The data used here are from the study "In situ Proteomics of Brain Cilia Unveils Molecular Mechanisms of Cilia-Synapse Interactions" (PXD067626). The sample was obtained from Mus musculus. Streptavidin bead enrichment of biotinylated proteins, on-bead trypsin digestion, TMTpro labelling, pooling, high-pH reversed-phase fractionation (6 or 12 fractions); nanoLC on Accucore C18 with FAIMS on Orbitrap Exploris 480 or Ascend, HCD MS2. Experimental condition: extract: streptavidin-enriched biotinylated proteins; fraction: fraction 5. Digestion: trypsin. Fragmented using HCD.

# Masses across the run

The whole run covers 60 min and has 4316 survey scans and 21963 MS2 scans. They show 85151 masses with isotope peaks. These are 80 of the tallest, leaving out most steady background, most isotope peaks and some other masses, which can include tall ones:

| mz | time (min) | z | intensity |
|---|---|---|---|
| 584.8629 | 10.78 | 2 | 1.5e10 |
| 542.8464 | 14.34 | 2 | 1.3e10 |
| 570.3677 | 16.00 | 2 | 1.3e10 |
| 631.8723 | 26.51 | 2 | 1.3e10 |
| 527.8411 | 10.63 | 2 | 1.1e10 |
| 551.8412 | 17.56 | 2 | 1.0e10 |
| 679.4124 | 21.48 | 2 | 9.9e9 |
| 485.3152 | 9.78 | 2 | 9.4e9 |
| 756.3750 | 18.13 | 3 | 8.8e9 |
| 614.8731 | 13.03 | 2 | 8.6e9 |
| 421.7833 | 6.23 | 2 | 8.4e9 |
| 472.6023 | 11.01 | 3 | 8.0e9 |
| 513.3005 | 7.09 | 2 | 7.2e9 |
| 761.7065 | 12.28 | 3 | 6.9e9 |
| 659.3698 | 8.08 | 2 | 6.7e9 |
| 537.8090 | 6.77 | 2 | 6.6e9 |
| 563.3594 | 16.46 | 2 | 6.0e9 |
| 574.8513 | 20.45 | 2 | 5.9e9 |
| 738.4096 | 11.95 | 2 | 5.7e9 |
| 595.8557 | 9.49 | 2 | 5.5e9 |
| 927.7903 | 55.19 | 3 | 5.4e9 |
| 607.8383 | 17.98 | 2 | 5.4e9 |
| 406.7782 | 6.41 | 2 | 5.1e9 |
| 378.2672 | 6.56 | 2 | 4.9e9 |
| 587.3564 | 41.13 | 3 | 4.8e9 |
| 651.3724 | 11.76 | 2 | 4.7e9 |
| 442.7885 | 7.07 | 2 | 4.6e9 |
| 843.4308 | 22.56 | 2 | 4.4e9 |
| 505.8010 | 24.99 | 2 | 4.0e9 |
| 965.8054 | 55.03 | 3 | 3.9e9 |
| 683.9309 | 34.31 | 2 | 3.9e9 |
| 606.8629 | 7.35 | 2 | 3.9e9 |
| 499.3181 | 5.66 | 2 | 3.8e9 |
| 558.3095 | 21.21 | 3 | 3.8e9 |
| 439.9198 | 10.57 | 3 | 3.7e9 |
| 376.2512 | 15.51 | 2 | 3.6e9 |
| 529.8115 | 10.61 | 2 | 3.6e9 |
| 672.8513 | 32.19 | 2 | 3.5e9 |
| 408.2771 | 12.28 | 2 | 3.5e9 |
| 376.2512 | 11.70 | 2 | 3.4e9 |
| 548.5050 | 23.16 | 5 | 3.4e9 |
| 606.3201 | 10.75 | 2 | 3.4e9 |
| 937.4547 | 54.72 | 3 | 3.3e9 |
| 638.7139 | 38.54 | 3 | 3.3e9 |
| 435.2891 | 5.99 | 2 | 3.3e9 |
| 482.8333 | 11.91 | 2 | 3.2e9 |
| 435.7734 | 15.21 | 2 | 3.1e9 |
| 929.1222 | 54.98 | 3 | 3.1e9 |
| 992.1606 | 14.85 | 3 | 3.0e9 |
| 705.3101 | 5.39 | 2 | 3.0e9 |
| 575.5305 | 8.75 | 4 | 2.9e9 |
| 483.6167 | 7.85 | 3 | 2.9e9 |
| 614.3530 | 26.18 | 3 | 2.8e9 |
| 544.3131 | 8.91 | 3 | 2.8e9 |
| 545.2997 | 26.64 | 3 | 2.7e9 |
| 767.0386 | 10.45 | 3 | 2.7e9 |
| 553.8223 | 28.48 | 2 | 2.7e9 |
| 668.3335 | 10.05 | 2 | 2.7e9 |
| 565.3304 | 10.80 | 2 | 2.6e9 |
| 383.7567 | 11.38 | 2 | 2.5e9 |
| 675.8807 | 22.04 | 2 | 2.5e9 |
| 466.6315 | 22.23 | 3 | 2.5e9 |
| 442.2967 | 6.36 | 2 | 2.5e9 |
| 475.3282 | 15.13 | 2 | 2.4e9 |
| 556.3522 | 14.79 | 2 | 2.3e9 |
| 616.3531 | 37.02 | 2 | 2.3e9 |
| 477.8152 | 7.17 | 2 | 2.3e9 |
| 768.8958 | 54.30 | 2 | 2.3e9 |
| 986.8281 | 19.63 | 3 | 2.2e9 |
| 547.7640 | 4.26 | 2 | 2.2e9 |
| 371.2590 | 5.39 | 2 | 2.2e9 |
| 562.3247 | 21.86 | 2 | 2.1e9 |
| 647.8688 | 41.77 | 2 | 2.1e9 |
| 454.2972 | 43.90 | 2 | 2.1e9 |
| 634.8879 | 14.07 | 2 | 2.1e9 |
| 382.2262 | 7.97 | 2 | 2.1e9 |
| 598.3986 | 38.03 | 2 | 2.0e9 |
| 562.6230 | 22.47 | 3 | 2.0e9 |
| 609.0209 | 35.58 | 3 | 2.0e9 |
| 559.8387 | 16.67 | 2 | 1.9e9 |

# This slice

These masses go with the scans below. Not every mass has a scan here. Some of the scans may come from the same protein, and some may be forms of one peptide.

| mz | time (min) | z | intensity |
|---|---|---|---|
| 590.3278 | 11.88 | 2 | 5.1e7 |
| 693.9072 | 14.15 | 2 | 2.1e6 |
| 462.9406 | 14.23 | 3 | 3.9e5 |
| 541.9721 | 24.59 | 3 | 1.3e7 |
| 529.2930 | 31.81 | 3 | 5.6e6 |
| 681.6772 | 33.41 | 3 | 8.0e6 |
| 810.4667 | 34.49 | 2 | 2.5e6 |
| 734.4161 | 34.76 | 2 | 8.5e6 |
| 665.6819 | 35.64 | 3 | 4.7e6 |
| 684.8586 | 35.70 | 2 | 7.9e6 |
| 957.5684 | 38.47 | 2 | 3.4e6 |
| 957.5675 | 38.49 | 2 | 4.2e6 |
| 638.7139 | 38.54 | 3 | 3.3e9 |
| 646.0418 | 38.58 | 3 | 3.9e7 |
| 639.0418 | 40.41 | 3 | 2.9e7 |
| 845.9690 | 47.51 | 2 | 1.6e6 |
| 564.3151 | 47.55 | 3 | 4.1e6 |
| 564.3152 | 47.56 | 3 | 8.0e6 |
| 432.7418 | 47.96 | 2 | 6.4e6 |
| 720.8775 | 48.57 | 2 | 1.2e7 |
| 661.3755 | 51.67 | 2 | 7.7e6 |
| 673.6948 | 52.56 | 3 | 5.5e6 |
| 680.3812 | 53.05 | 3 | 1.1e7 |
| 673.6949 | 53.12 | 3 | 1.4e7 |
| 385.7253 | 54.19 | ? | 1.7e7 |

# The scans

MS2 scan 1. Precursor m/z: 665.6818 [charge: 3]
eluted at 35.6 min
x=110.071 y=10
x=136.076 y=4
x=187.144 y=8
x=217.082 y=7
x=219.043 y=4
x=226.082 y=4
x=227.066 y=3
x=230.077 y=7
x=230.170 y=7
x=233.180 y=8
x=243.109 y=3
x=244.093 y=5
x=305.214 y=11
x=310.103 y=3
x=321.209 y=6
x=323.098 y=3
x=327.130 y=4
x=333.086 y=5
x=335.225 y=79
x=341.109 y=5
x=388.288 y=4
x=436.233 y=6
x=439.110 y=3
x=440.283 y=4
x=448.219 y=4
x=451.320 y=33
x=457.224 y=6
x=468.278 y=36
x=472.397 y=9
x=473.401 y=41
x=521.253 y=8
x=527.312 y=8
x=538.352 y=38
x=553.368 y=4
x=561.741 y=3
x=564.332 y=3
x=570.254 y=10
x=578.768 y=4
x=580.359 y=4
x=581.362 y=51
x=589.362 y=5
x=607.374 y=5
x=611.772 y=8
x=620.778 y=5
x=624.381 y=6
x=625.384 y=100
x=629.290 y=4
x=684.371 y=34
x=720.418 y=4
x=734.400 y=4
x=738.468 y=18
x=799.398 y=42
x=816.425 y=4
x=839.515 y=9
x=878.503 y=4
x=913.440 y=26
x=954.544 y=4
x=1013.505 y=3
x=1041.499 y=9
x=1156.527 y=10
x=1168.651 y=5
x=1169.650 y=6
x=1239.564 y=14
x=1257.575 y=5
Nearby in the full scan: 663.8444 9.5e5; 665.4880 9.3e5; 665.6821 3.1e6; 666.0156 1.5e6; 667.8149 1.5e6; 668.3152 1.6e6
Best hit: (+304.21)-YICDNQDTISSK(+304.21) (prob. 0.99)
Protein: Albumin (ALB, P02769, Bos taurus), a common contaminant
Annotation:
m/z 136.076: imm Y
m/z 217.082: int DT
m/z 219.043: int CD
m/z 230.077: int DN
m/z 243.109: int NQ
m/z 244.093: int QD
m/z 305.214: whole tag
m/z 333.086: int CDN
m/z 440.283: a1
m/z 451.320: y1
m/z 468.278: b1
m/z 538.352: y2
m/z 553.368: a2
m/z 581.362: b2
m/z 607.374: y3-H2O
m/z 625.384: y3
m/z 684.371: b3
m/z 738.468: y4
m/z 799.398: b4
m/z 839.515: y5
m/z 913.440: b5
m/z 954.544: y6
m/z 1013.505: a6
m/z 1041.499: b6
m/z 1156.527: b7
m/z 1239.564: b8-H2O
m/z 1257.575: b8

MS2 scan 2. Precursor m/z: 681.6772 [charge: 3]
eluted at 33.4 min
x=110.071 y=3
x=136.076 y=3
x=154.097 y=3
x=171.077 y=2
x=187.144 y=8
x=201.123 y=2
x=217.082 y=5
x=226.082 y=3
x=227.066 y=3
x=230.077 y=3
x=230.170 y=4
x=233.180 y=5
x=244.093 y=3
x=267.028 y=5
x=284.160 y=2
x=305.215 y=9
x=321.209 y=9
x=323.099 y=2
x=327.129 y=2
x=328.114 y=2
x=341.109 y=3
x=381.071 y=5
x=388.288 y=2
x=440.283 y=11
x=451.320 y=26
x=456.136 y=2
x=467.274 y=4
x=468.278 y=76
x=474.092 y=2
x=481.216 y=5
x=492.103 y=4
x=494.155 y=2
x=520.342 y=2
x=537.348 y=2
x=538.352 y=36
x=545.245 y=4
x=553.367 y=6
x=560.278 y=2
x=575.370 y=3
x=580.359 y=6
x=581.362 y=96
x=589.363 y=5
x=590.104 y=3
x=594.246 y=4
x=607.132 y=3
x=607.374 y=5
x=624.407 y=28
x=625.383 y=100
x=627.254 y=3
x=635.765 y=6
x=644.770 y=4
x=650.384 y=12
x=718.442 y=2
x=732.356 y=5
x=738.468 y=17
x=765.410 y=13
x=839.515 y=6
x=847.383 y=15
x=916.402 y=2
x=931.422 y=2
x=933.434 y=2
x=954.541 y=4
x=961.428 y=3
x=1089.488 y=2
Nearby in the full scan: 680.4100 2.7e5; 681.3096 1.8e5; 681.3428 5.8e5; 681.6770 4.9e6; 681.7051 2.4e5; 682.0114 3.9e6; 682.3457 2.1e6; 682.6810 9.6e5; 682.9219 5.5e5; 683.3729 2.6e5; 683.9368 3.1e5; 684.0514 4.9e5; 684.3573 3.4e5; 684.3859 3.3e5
Compared with scan 1, the neutral mass is about 47.99 Da heavier. Recurring here: scan 1's b1, b2, y1, y2, y3, y4, y5 and y6. Moved by the same mass: scan 1's b3 to 732.356, b4 to 847.383, b5 to 961.428, b6 to 1089.488.
Best hit: (+304.21)-YIC(+47.98)DNQDTISSK(+304.21) (prob. 0.90)
Protein: Albumin (ALB, P02769, Bos taurus), a common contaminant
Annotation:
m/z 136.076: imm Y
m/z 201.123: int IS
m/z 217.082: int DT
m/z 230.077: int DN
m/z 244.093: int QD
m/z 267.028: int C(+47.98)D
m/z 305.215: whole tag
m/z 381.071: int C(+47.98)DN
m/z 440.283: a1
m/z 451.320: y1
m/z 468.278: b1
m/z 494.155: int IC(+47.98)DN
m/z 520.342: y2-H2O
m/z 538.352: y2
m/z 553.367: a2
m/z 581.362: b2
m/z 607.374: y3-H2O
m/z 625.383: y3
m/z 732.356: b3
m/z 738.468: y4
m/z 839.515: y5
m/z 847.383: b4
m/z 933.434: a5
m/z 954.541: y6
m/z 961.428: b5
m/z 1089.488: b6

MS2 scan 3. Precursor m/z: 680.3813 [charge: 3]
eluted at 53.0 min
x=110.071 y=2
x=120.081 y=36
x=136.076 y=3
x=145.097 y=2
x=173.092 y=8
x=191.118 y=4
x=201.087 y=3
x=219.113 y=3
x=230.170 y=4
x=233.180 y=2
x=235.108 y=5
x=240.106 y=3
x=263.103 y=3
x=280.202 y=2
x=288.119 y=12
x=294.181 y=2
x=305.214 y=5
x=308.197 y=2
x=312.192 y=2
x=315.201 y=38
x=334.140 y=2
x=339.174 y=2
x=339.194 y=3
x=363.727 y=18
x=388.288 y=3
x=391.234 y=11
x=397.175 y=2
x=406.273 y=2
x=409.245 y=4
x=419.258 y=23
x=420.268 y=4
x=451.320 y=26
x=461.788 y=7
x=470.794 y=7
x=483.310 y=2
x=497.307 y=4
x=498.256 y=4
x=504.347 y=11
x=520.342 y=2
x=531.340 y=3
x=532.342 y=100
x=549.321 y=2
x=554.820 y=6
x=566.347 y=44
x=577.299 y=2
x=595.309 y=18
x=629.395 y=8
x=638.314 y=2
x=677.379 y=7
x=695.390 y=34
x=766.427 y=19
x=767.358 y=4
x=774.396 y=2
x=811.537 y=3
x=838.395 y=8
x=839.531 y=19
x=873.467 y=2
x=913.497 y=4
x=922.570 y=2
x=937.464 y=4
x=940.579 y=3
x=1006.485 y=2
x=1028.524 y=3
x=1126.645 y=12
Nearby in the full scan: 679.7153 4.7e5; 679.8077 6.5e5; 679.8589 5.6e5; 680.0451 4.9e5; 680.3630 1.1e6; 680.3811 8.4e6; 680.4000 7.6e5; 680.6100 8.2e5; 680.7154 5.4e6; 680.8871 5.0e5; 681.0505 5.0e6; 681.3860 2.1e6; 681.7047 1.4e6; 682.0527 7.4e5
Best hit: (+304.21)-NLPPLTADFAEDK(+304.21) (prob. 0.99)
Protein: Albumin (ALB, P02769, Bos taurus), a common contaminant
Annotation:
m/z 120.081: imm F
m/z 145.097: int TA-CO
m/z 173.092: int TA
m/z 191.118: int FA-CO
m/z 201.087: int AE
m/z 219.113: int FA
m/z 235.108: int DF-CO
m/z 263.103: int DF
m/z 288.119: int TAD
m/z 294.181: int PLT-H2O
m/z 305.214: whole tag
m/z 308.197: int LPP
m/z 312.192: int PLT
m/z 334.140: int ADF
m/z 339.194: y3-H2O^2+
m/z 409.245: int PPLT
m/z 419.258: b1
m/z 451.320: y1
m/z 498.256: int PLTAD
m/z 504.347: a2
m/z 532.342: b2
m/z 549.321: y2-NH3
m/z 566.347: y2
m/z 595.309: int PPLTAD
m/z 629.395: b3
m/z 677.379: y3-H2O
m/z 695.390: y3
m/z 766.427: y4
m/z 811.537: a5
m/z 839.531: b5
m/z 913.497: y5
m/z 922.570: b6-H2O
m/z 940.579: b6
m/z 1028.524: y6
m/z 1126.645: b8

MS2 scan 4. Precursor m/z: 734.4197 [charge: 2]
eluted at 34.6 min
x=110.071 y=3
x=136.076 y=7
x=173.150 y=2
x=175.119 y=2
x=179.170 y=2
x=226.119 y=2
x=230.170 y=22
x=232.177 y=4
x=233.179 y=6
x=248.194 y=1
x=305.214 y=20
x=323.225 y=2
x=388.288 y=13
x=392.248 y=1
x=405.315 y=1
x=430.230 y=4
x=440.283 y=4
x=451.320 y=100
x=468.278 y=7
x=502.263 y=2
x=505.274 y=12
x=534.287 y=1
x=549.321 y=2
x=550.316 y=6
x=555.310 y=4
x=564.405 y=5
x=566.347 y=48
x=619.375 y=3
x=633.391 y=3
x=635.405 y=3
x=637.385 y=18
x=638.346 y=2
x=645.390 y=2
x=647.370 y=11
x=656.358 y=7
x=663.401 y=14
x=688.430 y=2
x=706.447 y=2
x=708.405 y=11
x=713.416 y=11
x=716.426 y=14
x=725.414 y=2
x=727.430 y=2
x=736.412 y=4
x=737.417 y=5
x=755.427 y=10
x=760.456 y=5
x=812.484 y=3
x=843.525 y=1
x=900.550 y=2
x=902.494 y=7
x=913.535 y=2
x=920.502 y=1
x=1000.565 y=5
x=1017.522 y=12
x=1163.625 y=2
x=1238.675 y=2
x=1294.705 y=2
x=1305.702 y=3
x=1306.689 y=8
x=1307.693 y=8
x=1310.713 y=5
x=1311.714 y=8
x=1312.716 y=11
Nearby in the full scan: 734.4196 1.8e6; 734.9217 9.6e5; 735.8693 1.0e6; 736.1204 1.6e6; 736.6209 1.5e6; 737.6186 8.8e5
Best hit: (+304.21)-YSTVFDK(+304.21) (prob. 0.99)
Protein: Albumin (ALB, P02769, Bos taurus), a common contaminant
Annotation:
m/z 136.076: imm Y
m/z 305.214: whole tag
m/z 440.283: a1
m/z 451.320: y1
m/z 468.278: b1
m/z 549.321: y2-NH3
m/z 555.310: b2
m/z 566.347: y2
m/z 638.346: b3-H2O
m/z 656.358: b3
m/z 713.416: y3
m/z 725.414: precursor-H2O^2+
m/z 727.430: a4
m/z 737.417: b4-H2O
m/z 755.427: b4
m/z 812.484: y4
m/z 902.494: b5
m/z 913.535: y5
m/z 1000.565: y6
m/z 1017.522: b6

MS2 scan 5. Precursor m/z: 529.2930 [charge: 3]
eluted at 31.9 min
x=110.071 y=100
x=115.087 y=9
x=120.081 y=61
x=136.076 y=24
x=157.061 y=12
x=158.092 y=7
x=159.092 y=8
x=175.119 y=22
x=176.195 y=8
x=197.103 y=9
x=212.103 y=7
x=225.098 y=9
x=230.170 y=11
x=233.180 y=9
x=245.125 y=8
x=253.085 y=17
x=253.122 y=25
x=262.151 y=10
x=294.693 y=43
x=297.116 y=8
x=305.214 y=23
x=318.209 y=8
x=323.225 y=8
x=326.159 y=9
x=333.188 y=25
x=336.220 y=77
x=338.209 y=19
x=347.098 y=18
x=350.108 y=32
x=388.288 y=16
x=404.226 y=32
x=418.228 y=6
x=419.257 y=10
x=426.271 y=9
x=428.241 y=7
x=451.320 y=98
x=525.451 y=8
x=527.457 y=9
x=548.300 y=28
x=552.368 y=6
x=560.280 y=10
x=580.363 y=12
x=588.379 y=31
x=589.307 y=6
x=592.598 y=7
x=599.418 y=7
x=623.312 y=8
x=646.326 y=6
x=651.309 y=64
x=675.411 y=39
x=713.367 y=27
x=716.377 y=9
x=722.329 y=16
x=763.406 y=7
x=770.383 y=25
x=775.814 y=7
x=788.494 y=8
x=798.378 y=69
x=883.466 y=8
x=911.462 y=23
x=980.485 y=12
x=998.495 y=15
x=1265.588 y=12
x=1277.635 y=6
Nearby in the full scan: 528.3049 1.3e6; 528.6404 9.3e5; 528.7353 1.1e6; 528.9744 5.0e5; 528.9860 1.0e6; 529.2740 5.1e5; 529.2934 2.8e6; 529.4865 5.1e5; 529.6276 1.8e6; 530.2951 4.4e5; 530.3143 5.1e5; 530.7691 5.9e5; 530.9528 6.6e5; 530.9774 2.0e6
Best hit: (+304.21)-NECFLSHK(+304.21) (prob. 0.99)
Protein: Albumin (ALB, P02769, Bos taurus), a common contaminant
Annotation:
m/z 110.071: imm H
m/z 120.081: imm F
m/z 197.103: int SH-CO
m/z 225.098: int SH
m/z 294.693: y2^2+
m/z 305.214: whole tag
m/z 338.209: y3^2+
m/z 419.257: b1
m/z 451.320: y1
m/z 548.300: b2
m/z 588.379: y2
m/z 623.312: a3
m/z 651.309: b3
m/z 675.411: y3
m/z 770.383: a4
m/z 788.494: y4
m/z 798.378: b4
m/z 883.466: a5
m/z 911.462: b5
m/z 980.485: b6-H2O
m/z 998.495: b6

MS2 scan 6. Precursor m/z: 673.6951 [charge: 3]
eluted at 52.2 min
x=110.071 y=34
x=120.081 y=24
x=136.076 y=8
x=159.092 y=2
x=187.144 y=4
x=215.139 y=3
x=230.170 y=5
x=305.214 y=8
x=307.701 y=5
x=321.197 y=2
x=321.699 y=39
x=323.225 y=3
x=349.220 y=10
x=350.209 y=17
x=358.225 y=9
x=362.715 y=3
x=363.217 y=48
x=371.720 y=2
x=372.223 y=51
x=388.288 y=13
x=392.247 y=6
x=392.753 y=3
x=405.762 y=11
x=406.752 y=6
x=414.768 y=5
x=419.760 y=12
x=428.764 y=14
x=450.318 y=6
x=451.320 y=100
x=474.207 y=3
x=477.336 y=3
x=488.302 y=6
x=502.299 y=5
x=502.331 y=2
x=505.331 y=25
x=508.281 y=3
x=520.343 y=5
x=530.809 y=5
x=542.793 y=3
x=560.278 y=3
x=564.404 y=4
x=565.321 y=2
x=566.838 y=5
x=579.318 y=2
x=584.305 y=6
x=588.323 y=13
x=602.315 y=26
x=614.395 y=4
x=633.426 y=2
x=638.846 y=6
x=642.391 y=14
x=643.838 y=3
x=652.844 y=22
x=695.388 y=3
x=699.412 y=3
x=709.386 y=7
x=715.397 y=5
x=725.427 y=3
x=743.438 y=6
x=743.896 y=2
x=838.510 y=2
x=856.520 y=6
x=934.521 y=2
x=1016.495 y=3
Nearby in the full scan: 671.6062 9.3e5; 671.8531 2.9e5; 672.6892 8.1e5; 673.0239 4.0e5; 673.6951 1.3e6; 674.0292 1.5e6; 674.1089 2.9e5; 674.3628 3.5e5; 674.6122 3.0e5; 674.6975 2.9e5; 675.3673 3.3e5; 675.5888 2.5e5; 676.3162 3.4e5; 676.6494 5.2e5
Best hit: (+304.21)-SLHTLFGDELC(+47.98)K(+304.21) (prob. 0.90)
Protein: Albumin (ALB, P02769, Bos taurus), a common contaminant
Annotation:
m/z 110.071: imm H
m/z 120.081: imm F
m/z 187.144: int TL-CO
m/z 215.139: int TL
m/z 305.214: whole tag
m/z 321.699: b3^2+
m/z 363.217: b4-H2O^2+
m/z 372.223: b4^2+
m/z 392.247: b1
m/z 419.760: b5-H2O^2+
m/z 428.764: b5^2+
m/z 451.320: y1
m/z 477.336: a2
m/z 502.299: b6^2+
m/z 505.331: b2
m/z 530.809: b7^2+
m/z 579.318: b8-H2O^2+
m/z 584.305: y2-H2O
m/z 588.323: b8^2+
m/z 602.315: y2
m/z 614.395: a3
m/z 642.391: b3
m/z 643.838: b9-H2O^2+
m/z 652.844: b9^2+
m/z 709.386: b10^2+
m/z 715.397: y3
m/z 725.427: b4-H2O
m/z 743.438: b4
m/z 838.510: b5-H2O
m/z 856.520: b5
m/z 1016.495: y6

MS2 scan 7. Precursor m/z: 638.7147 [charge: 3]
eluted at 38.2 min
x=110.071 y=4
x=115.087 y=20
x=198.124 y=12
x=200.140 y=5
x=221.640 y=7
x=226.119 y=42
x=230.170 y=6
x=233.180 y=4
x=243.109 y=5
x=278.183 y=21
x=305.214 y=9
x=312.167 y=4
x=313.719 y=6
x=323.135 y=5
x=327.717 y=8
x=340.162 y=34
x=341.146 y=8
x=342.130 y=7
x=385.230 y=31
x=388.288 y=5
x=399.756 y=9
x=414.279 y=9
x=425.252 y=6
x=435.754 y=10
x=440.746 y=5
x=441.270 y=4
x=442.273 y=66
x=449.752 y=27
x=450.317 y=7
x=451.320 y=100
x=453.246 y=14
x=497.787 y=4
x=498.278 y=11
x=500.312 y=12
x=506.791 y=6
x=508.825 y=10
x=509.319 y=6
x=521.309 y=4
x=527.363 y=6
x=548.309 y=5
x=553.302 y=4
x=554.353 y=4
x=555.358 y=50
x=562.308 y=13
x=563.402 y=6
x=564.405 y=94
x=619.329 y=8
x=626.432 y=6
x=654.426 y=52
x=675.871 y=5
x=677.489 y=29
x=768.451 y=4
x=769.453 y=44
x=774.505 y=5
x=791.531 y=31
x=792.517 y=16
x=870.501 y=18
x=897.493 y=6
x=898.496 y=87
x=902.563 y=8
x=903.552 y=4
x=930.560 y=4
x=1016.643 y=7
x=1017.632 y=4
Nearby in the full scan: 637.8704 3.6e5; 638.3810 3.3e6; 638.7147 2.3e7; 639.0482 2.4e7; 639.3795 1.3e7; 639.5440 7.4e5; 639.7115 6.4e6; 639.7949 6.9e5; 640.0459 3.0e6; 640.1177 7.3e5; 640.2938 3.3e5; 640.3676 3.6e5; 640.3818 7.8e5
Best hit: (+304.21)-HLVDEPQNLIK(+304.21) (prob. 0.99)
Protein: Albumin (ALB, P02769, Bos taurus), a common contaminant
Annotation:
m/z 110.071: imm H
m/z 198.124: int PQ-CO
m/z 221.640: b1^2+
m/z 226.119: int PQ
m/z 243.109: int QN
m/z 278.183: b2^2+
m/z 305.214: whole tag
m/z 327.717: b3^2+
m/z 340.162: int PQN
m/z 342.130: int DEP
m/z 385.230: b4^2+
m/z 414.279: a1
m/z 440.746: b5-H2O^2+
m/z 442.273: b1
m/z 449.752: b5^2+
m/z 451.320: y1
m/z 453.246: int PQNL
m/z 498.278: b6^2+
m/z 500.312: y6-NH3^2+
m/z 508.825: y6^2+
m/z 527.363: a2
m/z 553.302: b7-H2O^2+
m/z 555.358: b2
m/z 562.308: b7^2+
m/z 564.405: y2
m/z 619.329: b8^2+
m/z 626.432: a3
m/z 654.426: b3
m/z 675.871: b9^2+
m/z 677.489: y3
m/z 769.453: b4
m/z 774.505: y4-NH3
m/z 791.531: y4
m/z 870.501: a5
m/z 898.496: b5
m/z 902.563: y5-NH3
m/z 1016.643: y6

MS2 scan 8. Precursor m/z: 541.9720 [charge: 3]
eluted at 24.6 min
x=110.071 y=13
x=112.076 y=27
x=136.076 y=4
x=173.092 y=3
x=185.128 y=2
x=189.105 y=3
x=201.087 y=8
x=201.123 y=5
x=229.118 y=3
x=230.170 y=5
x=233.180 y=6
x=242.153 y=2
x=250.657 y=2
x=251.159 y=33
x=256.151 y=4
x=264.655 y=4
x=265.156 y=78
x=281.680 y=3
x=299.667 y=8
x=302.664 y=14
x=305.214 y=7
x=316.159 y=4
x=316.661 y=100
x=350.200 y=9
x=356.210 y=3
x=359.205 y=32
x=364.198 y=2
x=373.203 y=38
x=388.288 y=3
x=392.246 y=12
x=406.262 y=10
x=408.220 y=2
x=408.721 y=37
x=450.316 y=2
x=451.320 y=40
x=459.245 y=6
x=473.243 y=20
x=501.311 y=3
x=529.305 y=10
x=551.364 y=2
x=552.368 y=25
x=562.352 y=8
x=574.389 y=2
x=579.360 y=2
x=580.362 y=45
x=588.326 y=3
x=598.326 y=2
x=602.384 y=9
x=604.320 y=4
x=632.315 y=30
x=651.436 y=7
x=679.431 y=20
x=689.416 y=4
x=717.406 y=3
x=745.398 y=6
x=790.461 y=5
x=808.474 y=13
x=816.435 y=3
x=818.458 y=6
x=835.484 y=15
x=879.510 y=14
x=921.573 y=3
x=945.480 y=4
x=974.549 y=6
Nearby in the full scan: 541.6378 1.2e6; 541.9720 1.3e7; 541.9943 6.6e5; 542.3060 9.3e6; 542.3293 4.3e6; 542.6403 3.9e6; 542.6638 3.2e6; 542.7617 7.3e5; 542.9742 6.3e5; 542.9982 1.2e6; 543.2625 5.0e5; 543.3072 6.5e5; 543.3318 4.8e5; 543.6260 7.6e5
Best hit: (+304.21)-SHCIAEVEK(+304.21) (prob. 0.99)
Protein: Albumin (ALB, P02769, Bos taurus), a common contaminant
Annotation:
m/z 110.071: imm H
m/z 173.092: int AE-CO
m/z 185.128: int IA
m/z 201.087: int AE
m/z 201.123: int EV-CO
m/z 229.118: int EV
m/z 256.151: b2-H2O^2+
m/z 265.156: b2^2+
m/z 281.680: y2-H2O^2+
m/z 305.214: whole tag
m/z 316.661: b3^2+
m/z 364.198: b4-H2O^2+
m/z 373.203: b4^2+
m/z 392.246: b1
m/z 408.721: b5^2+
m/z 451.320: y1
m/z 473.243: b6^2+
m/z 501.311: a2
m/z 529.305: b2
m/z 562.352: y2-H2O
m/z 580.362: y2
m/z 604.320: a3
m/z 632.315: b3
m/z 679.431: y3
m/z 717.406: a4
m/z 745.398: b4
m/z 790.461: y4-H2O
m/z 808.474: y4
m/z 816.435: b5
m/z 879.510: y5
m/z 945.480: b6

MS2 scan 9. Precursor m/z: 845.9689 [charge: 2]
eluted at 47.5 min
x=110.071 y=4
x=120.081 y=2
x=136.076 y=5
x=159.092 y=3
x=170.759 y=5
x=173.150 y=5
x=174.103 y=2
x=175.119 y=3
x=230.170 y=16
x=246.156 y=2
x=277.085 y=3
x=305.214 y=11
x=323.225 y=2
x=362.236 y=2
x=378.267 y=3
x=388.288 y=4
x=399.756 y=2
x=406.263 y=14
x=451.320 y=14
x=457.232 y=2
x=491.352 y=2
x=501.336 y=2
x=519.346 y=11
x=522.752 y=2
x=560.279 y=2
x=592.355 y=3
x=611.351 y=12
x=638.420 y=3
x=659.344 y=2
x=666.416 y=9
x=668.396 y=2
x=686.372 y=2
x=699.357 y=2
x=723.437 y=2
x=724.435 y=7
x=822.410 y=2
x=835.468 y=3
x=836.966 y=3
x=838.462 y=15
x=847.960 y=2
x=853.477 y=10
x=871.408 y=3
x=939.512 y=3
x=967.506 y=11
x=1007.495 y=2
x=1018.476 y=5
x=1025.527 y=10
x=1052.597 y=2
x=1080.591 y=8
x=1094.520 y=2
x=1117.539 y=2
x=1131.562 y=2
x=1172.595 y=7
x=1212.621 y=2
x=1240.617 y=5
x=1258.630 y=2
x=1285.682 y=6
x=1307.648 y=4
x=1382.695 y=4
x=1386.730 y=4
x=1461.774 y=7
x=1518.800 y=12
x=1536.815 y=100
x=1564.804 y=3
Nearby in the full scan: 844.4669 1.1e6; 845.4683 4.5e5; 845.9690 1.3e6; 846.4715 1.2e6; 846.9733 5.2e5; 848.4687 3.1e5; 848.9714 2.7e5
Best hit: (+304.21)-TLFGDELC(+57.02)K(+304.21) (prob. 0.99)
Protein: Albumin (ALB, P02769, Bos taurus), a common contaminant
Annotation:
m/z 120.081: imm F
m/z 305.214: whole tag
m/z 378.267: a1
m/z 406.263: b1
m/z 451.320: y1
m/z 491.352: a2
m/z 501.336: b2-H2O
m/z 519.346: b2
m/z 611.351: y2
m/z 638.420: a3
m/z 666.416: b3
m/z 723.437: b4
m/z 724.435: y3
m/z 835.468: y4-H2O
m/z 836.966: precursor-H2O^2+
m/z 838.462: b5
m/z 853.477: y4
m/z 939.512: a6
m/z 967.506: b6
m/z 1025.527: y6
m/z 1052.597: a7
m/z 1080.591: b7
m/z 1172.595: y7
m/z 1212.621: a8
m/z 1240.617: b8
m/z 1285.682: y8

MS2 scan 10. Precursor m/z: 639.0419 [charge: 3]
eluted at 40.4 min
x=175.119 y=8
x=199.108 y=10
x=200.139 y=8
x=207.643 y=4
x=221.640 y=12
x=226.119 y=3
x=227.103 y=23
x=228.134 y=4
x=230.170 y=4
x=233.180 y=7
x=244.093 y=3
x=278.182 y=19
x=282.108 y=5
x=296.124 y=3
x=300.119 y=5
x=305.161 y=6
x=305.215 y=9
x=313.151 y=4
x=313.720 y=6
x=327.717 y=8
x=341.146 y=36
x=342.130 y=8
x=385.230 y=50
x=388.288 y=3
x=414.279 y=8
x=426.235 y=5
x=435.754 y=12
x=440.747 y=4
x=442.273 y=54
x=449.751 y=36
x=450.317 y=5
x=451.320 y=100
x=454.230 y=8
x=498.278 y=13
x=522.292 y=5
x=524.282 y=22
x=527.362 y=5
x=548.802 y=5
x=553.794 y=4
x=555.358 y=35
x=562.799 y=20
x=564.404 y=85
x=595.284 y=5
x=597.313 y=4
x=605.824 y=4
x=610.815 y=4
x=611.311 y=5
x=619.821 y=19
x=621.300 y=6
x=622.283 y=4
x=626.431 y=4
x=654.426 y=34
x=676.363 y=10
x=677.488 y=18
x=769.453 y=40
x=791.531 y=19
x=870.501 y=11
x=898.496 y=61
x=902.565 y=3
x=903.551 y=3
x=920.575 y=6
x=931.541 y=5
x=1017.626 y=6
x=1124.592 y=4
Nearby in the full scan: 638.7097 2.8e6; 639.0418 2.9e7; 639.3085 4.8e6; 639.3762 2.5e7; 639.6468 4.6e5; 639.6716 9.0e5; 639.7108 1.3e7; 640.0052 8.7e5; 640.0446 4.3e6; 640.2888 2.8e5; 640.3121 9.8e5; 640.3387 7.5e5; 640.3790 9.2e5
Against scan 7, this peptide measures about 0.98 Da heavier. The peaks in common include scan 7's b4^2+, b5, b5^2+, b6^2+, y1, y2, y3 and y4. Moved by the same mass, divided by the ion's charge: that scan's b7^2+ to 562.799, b8^2+ to 619.821, b9^2+ to 676.363, y6 to 1017.626.
Best hit: (+304.21)-HLVDEPQ(+0.98)NLIK(+304.21) (prob. 0.99)
Protein: Albumin (ALB, P02769, Bos taurus), a common contaminant
Annotation:
m/z 199.108: int EP-CO
m/z 200.139: int NL-CO
m/z 221.640: b1^2+
m/z 227.103: int EP
m/z 228.134: int NL
m/z 244.093: int Q(+0.98)N
m/z 278.182: b2^2+
m/z 305.215: whole tag
m/z 327.717: b3^2+
m/z 341.146: int PQ(+0.98)N
m/z 342.130: int DEP
m/z 385.230: b4^2+
m/z 414.279: a1
m/z 440.747: b5-H2O^2+
m/z 442.273: b1
m/z 449.751: b5^2+
m/z 451.320: y1
m/z 454.230: int PQ(+0.98)NL
m/z 498.278: b6^2+
m/z 527.362: a2
m/z 553.794: b7-H2O^2+
m/z 555.358: b2
m/z 562.799: b7^2+
m/z 564.404: y2
m/z 610.815: b8-H2O^2+
m/z 611.311: b8-NH3^2+
m/z 619.821: b8^2+
m/z 626.431: a3
m/z 654.426: b3
m/z 676.363: b9^2+
m/z 677.488: y3
m/z 769.453: b4
m/z 791.531: y4
m/z 870.501: a5
m/z 898.496: b5
m/z 903.551: y5-NH3
m/z 920.575: y5
m/z 1017.626: y6
m/z 1124.592: b7

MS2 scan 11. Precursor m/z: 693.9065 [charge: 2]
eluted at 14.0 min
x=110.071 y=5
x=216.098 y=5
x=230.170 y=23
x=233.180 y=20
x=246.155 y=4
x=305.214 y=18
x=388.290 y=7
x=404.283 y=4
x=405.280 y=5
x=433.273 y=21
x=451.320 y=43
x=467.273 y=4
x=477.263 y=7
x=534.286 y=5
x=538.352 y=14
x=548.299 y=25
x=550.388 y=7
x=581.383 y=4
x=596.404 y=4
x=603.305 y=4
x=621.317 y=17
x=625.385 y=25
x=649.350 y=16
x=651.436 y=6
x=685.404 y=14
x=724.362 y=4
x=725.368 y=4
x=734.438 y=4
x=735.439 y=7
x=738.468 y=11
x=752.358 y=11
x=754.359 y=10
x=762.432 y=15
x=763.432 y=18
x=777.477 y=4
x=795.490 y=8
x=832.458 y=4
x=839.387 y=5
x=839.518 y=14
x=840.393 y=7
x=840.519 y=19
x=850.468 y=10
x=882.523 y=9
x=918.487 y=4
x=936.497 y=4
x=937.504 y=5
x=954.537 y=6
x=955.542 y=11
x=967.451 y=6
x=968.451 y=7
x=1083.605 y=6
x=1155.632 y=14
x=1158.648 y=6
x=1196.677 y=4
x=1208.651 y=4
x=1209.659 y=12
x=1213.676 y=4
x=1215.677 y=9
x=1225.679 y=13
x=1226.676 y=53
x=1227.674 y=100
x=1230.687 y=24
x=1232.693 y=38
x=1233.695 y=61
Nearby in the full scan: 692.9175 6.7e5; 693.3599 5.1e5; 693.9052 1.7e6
Against scan 1, the neutral mass is about 608.23 Da lighter. Shared peaks include scan 1's y1, y2, y3, y4, y5 and y6. Moved by the same mass: that scan's b6 to 433.273 (b1 here), b7 to 548.299 (b2 here), b8 to 649.350 (b3 here).
Best hit: (+304.21)-QDTISSK(+304.21) (prob. 0.99)
Protein: Albumin (ALB, P02769, Bos taurus), a common contaminant
Annotation:
m/z 305.214: whole tag
m/z 405.280: a1
m/z 433.273: b1
m/z 451.320: y1
m/z 538.352: y2
m/z 548.299: b2
m/z 625.385: y3
m/z 649.350: b3
m/z 734.438: a4
m/z 738.468: y4
m/z 762.432: b4
m/z 839.518: y5
m/z 918.487: b6-H2O
m/z 936.497: b6
m/z 937.504: b6 M+1
m/z 954.537: y6

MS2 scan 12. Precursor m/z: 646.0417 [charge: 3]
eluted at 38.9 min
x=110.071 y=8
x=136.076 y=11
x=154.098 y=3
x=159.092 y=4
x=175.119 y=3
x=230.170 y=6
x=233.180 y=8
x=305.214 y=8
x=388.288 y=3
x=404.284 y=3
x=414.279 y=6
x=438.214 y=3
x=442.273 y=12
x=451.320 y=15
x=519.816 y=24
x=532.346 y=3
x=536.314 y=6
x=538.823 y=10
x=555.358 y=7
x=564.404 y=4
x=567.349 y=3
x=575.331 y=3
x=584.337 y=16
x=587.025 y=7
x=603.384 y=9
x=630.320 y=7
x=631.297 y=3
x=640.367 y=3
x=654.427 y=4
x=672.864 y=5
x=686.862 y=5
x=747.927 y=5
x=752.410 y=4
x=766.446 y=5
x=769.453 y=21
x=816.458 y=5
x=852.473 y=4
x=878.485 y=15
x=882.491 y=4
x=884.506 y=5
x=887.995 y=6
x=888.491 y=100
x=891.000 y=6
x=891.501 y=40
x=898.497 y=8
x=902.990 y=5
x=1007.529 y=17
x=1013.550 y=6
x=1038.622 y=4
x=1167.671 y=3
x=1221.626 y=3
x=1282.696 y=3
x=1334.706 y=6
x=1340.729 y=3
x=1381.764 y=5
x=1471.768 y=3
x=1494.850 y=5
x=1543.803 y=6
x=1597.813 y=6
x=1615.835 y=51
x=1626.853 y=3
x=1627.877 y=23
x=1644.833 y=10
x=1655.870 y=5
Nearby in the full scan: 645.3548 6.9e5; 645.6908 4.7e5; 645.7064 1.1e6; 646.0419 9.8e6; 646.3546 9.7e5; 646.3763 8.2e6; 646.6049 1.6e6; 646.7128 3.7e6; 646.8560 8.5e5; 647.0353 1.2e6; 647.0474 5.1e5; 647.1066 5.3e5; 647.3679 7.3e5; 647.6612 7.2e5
Best hit: unknown

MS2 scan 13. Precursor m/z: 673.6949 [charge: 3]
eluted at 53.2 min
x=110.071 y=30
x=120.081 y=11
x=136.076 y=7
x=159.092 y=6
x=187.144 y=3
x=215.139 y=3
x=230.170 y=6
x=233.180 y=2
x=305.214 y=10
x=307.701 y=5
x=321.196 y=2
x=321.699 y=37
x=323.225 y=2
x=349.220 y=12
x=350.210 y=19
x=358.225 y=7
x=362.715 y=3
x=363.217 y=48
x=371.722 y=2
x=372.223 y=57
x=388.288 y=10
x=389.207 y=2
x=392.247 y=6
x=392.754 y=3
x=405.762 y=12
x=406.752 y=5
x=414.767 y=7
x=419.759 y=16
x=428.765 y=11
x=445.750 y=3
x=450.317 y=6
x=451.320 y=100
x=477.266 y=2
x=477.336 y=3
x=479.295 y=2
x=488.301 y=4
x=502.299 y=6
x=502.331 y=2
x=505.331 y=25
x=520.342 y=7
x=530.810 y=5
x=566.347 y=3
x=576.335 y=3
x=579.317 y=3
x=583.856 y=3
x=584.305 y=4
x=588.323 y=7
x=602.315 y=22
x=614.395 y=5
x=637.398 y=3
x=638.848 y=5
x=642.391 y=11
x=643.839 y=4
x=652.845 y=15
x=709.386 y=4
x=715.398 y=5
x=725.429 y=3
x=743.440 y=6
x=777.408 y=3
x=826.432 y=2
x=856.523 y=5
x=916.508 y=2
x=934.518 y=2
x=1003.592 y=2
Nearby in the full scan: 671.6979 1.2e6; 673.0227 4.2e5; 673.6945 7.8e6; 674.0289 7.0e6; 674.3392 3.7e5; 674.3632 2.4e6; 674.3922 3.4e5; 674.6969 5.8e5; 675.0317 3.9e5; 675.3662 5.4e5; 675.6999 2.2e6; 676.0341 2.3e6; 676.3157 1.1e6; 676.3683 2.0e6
Same precursor as scan 6. Recurring here: scan 6's b6^2+, b7^2+, b8^2+, b9^2+, b10^2+, y1, y2 and y3.
Best hit: (+304.21)-SLHTLFGDELC(+47.98)K(+304.21) (prob. 0.90)
Protein: Albumin (ALB, P02769, Bos taurus), a common contaminant
Annotation:
m/z 110.071: imm H
m/z 120.081: imm F
m/z 187.144: int TL-CO
m/z 215.139: int TL
m/z 305.214: whole tag
m/z 321.699: b3^2+
m/z 363.217: b4-H2O^2+
m/z 372.223: b4^2+
m/z 392.247: b1
m/z 419.759: b5-H2O^2+
m/z 428.765: b5^2+
m/z 451.320: y1
m/z 477.336: a2
m/z 502.299: b6^2+
m/z 505.331: b2
m/z 530.810: b7^2+
m/z 579.317: b8-H2O^2+
m/z 584.305: y2-H2O
m/z 588.323: b8^2+
m/z 602.315: y2
m/z 614.395: a3
m/z 642.391: b3
m/z 643.839: b9-H2O^2+
m/z 652.845: b9^2+
m/z 709.386: b10^2+
m/z 715.398: y3
m/z 725.429: b4-H2O
m/z 743.440: b4
m/z 826.432: y4-H2O
m/z 856.523: b5
m/z 1003.592: b6

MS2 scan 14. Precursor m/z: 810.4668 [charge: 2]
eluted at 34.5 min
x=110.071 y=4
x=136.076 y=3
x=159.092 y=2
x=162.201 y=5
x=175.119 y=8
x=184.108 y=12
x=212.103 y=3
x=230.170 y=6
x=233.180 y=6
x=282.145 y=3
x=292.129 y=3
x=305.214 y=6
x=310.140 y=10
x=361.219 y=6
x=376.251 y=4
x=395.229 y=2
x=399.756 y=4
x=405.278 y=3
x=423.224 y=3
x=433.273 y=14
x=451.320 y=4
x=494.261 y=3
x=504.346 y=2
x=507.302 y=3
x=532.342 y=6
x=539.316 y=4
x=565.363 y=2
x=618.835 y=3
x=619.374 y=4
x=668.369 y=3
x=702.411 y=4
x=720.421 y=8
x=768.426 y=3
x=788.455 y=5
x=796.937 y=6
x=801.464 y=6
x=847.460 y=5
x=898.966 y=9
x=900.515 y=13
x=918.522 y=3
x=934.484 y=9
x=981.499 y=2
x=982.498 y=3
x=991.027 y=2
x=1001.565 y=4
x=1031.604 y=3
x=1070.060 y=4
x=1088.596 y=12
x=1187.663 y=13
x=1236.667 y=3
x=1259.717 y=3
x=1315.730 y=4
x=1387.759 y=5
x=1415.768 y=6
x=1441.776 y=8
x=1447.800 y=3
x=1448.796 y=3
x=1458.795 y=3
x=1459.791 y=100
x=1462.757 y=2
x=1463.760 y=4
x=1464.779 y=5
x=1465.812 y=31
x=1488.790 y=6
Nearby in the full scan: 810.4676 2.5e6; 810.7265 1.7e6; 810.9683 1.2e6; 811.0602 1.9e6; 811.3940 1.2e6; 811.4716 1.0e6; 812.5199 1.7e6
Best hit: (+304.21)-QVSTPTLVEVSR (prob. 0.99)
Protein: Albumin (ALB, P02769, Bos taurus), a common contaminant
Annotation:
m/z 175.119: y1
m/z 305.214: whole tag
m/z 361.219: y3
m/z 405.278: a1
m/z 433.273: b1
m/z 504.346: a2
m/z 532.342: b2
m/z 619.374: b3
m/z 702.411: y6
m/z 720.421: b4
m/z 801.464: precursor-H2O^2+
m/z 900.515: y8
m/z 918.522: b6
m/z 1001.565: y9
m/z 1031.604: b7
m/z 1088.596: y10
m/z 1187.663: y11
m/z 1259.717: b9

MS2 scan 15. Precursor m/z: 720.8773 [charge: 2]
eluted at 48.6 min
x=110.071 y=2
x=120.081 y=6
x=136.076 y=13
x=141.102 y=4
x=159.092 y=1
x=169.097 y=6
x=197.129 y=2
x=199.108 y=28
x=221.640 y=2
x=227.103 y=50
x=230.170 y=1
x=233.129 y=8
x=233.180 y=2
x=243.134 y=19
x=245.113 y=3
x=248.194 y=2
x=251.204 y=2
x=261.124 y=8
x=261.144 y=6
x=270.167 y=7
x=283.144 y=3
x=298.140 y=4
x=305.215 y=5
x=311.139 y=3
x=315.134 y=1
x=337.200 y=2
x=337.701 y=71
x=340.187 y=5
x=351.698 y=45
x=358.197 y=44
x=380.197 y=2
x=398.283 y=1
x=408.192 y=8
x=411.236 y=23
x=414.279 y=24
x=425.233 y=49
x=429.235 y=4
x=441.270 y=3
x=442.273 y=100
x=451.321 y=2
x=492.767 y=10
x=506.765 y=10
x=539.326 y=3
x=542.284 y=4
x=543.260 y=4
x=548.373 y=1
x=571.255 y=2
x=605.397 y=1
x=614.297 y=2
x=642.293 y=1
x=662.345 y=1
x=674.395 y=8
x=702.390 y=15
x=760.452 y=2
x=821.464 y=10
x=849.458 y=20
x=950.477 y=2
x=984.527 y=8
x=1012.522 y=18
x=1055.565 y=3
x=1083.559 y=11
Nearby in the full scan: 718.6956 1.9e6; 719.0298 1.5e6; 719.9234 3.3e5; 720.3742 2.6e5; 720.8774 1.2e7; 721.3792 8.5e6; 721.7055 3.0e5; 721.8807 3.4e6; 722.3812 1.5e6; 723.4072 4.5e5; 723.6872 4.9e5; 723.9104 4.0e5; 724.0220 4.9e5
Best hit: (+304.21)-HPYFYAPEL (prob. 0.99)
Protein: Albumin (ALB, P02769, Bos taurus), a common contaminant
Annotation:
m/z 110.071: imm H
m/z 120.081: imm F
m/z 136.076: imm Y
m/z 141.102: int AP-CO
m/z 169.097: int AP
m/z 199.108: int PE-CO
m/z 227.103: int PE
m/z 233.129: int PY-CO
m/z 243.134: y2-H2O
m/z 261.124: int PY
m/z 261.144: y2
m/z 283.144: int YF-CO
m/z 298.140: int APE
m/z 305.215: whole tag
m/z 311.139: int YF
m/z 340.187: y3-H2O
m/z 358.197: y3
m/z 408.192: int PYF
m/z 414.279: a1
m/z 425.233: b4^2+
m/z 429.235: y4
m/z 442.273: b1
m/z 506.765: b5^2+
m/z 539.326: b2
m/z 542.284: b6^2+
m/z 571.255: int PYFY
m/z 642.293: int PYFYA
m/z 674.395: a3
m/z 702.390: b3
m/z 821.464: a4
m/z 849.458: b4
m/z 984.527: a5
m/z 1012.522: b5
m/z 1055.565: a6
m/z 1083.559: b6

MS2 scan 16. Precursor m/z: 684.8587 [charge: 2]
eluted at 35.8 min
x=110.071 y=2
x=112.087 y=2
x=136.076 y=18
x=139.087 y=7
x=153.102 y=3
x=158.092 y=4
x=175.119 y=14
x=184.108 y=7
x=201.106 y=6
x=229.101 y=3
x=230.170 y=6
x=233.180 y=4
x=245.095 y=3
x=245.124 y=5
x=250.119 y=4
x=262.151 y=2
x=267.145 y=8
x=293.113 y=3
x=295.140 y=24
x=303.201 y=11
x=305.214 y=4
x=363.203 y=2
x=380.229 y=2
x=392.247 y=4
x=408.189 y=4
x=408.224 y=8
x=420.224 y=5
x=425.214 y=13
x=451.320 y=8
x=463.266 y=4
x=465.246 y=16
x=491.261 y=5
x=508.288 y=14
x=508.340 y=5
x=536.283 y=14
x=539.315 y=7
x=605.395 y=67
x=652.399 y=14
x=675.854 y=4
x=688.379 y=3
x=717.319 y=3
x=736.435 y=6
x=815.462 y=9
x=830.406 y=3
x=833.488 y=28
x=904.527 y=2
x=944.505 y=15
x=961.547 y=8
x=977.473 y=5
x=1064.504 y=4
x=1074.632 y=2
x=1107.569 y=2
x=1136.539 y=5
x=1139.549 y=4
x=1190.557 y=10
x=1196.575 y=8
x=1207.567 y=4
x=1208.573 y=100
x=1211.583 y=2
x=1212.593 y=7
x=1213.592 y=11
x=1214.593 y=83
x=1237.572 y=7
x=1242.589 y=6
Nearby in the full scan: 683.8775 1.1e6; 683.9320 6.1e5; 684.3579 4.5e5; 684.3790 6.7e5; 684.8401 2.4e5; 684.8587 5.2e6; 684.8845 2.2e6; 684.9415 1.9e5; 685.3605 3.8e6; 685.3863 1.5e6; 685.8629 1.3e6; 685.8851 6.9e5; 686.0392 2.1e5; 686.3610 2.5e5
Best hit: (+304.21)-SFLYEYSR (prob. 0.99)
Protein: Albumin (ALB, P02769, Bos taurus), a common contaminant
Annotation:
m/z 112.087: imm R-NH3
m/z 136.076: imm Y
m/z 158.092: y1-NH3
m/z 175.119: y1
m/z 245.124: y2-NH3
m/z 262.151: y2
m/z 305.214: whole tag
m/z 392.247: b1
m/z 408.189: y3-NH3
m/z 425.214: y3
m/z 539.315: b2
m/z 652.399: b3
m/z 675.854: precursor-H2O^2+
m/z 717.319: y5
m/z 815.462: b4
m/z 830.406: y6
m/z 944.505: b5
m/z 977.473: y7
m/z 1107.569: b6

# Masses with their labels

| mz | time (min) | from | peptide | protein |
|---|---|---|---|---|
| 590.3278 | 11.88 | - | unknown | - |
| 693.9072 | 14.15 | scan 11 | (+304.21)-QDTISSK(+304.21) | ALB of Bos taurus, a contaminant |
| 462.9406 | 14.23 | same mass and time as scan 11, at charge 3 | (+304.21)-QDTISSK(+304.21) | ALB of Bos taurus, a contaminant |
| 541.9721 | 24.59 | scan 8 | (+304.21)-SHCIAEVEK(+304.21) | ALB of Bos taurus, a contaminant |
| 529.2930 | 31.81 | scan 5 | (+304.21)-NECFLSHK(+304.21) | ALB of Bos taurus, a contaminant |
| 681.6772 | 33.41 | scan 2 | (+304.21)-YIC(+47.98)DNQDTISSK(+304.21) | ALB of Bos taurus, a contaminant |
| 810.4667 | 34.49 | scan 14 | (+304.21)-QVSTPTLVEVSR | ALB of Bos taurus, a contaminant |
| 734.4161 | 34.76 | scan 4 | (+304.21)-YSTVFDK(+304.21) | ALB of Bos taurus, a contaminant |
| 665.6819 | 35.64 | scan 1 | (+304.21)-YICDNQDTISSK(+304.21) | ALB of Bos taurus, a contaminant |
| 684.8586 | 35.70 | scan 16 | (+304.21)-SFLYEYSR | ALB of Bos taurus, a contaminant |
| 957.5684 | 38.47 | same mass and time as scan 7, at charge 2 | (+304.21)-HLVDEPQNLIK(+304.21) | ALB of Bos taurus, a contaminant |
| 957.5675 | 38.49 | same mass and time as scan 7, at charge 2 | (+304.21)-HLVDEPQNLIK(+304.21) | ALB of Bos taurus, a contaminant |
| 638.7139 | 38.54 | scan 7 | (+304.21)-HLVDEPQNLIK(+304.21) | ALB of Bos taurus, a contaminant |
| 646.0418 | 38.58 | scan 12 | unknown | - |
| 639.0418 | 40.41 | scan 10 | (+304.21)-HLVDEPQ(+0.98)NLIK(+304.21) | ALB of Bos taurus, a contaminant |
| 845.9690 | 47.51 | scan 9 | (+304.21)-TLFGDELC(+57.02)K(+304.21) | ALB of Bos taurus, a contaminant |
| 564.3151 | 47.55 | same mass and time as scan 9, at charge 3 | (+304.21)-TLFGDELC(+57.02)K(+304.21) | ALB of Bos taurus, a contaminant |
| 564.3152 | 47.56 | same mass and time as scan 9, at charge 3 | (+304.21)-TLFGDELC(+57.02)K(+304.21) | ALB of Bos taurus, a contaminant |
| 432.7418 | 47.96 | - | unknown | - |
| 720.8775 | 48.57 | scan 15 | (+304.21)-HPYFYAPEL | ALB of Bos taurus, a contaminant |
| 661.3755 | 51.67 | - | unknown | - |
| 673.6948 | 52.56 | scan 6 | (+304.21)-SLHTLFGDELC(+47.98)K(+304.21) | ALB of Bos taurus, a contaminant |
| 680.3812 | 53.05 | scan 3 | (+304.21)-NLPPLTADFAEDK(+304.21) | ALB of Bos taurus, a contaminant |
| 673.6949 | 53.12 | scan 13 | (+304.21)-SLHTLFGDELC(+47.98)K(+304.21) | ALB of Bos taurus, a contaminant |
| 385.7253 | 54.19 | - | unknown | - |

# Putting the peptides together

- Scans 1, 2, 3, 4, 5, 6, 7, 8, 9, 10, 11, 13, 14, 15 and 16: 12 peptides of Albumin (ALB, P02769, Bos taurus), a common contaminant. These scans cover residues 89-100, 123-130, 169-177, 286-297, 310-318, 324-336, 352-359, 393-399, 402-412 and 440-451 of its 607 residues.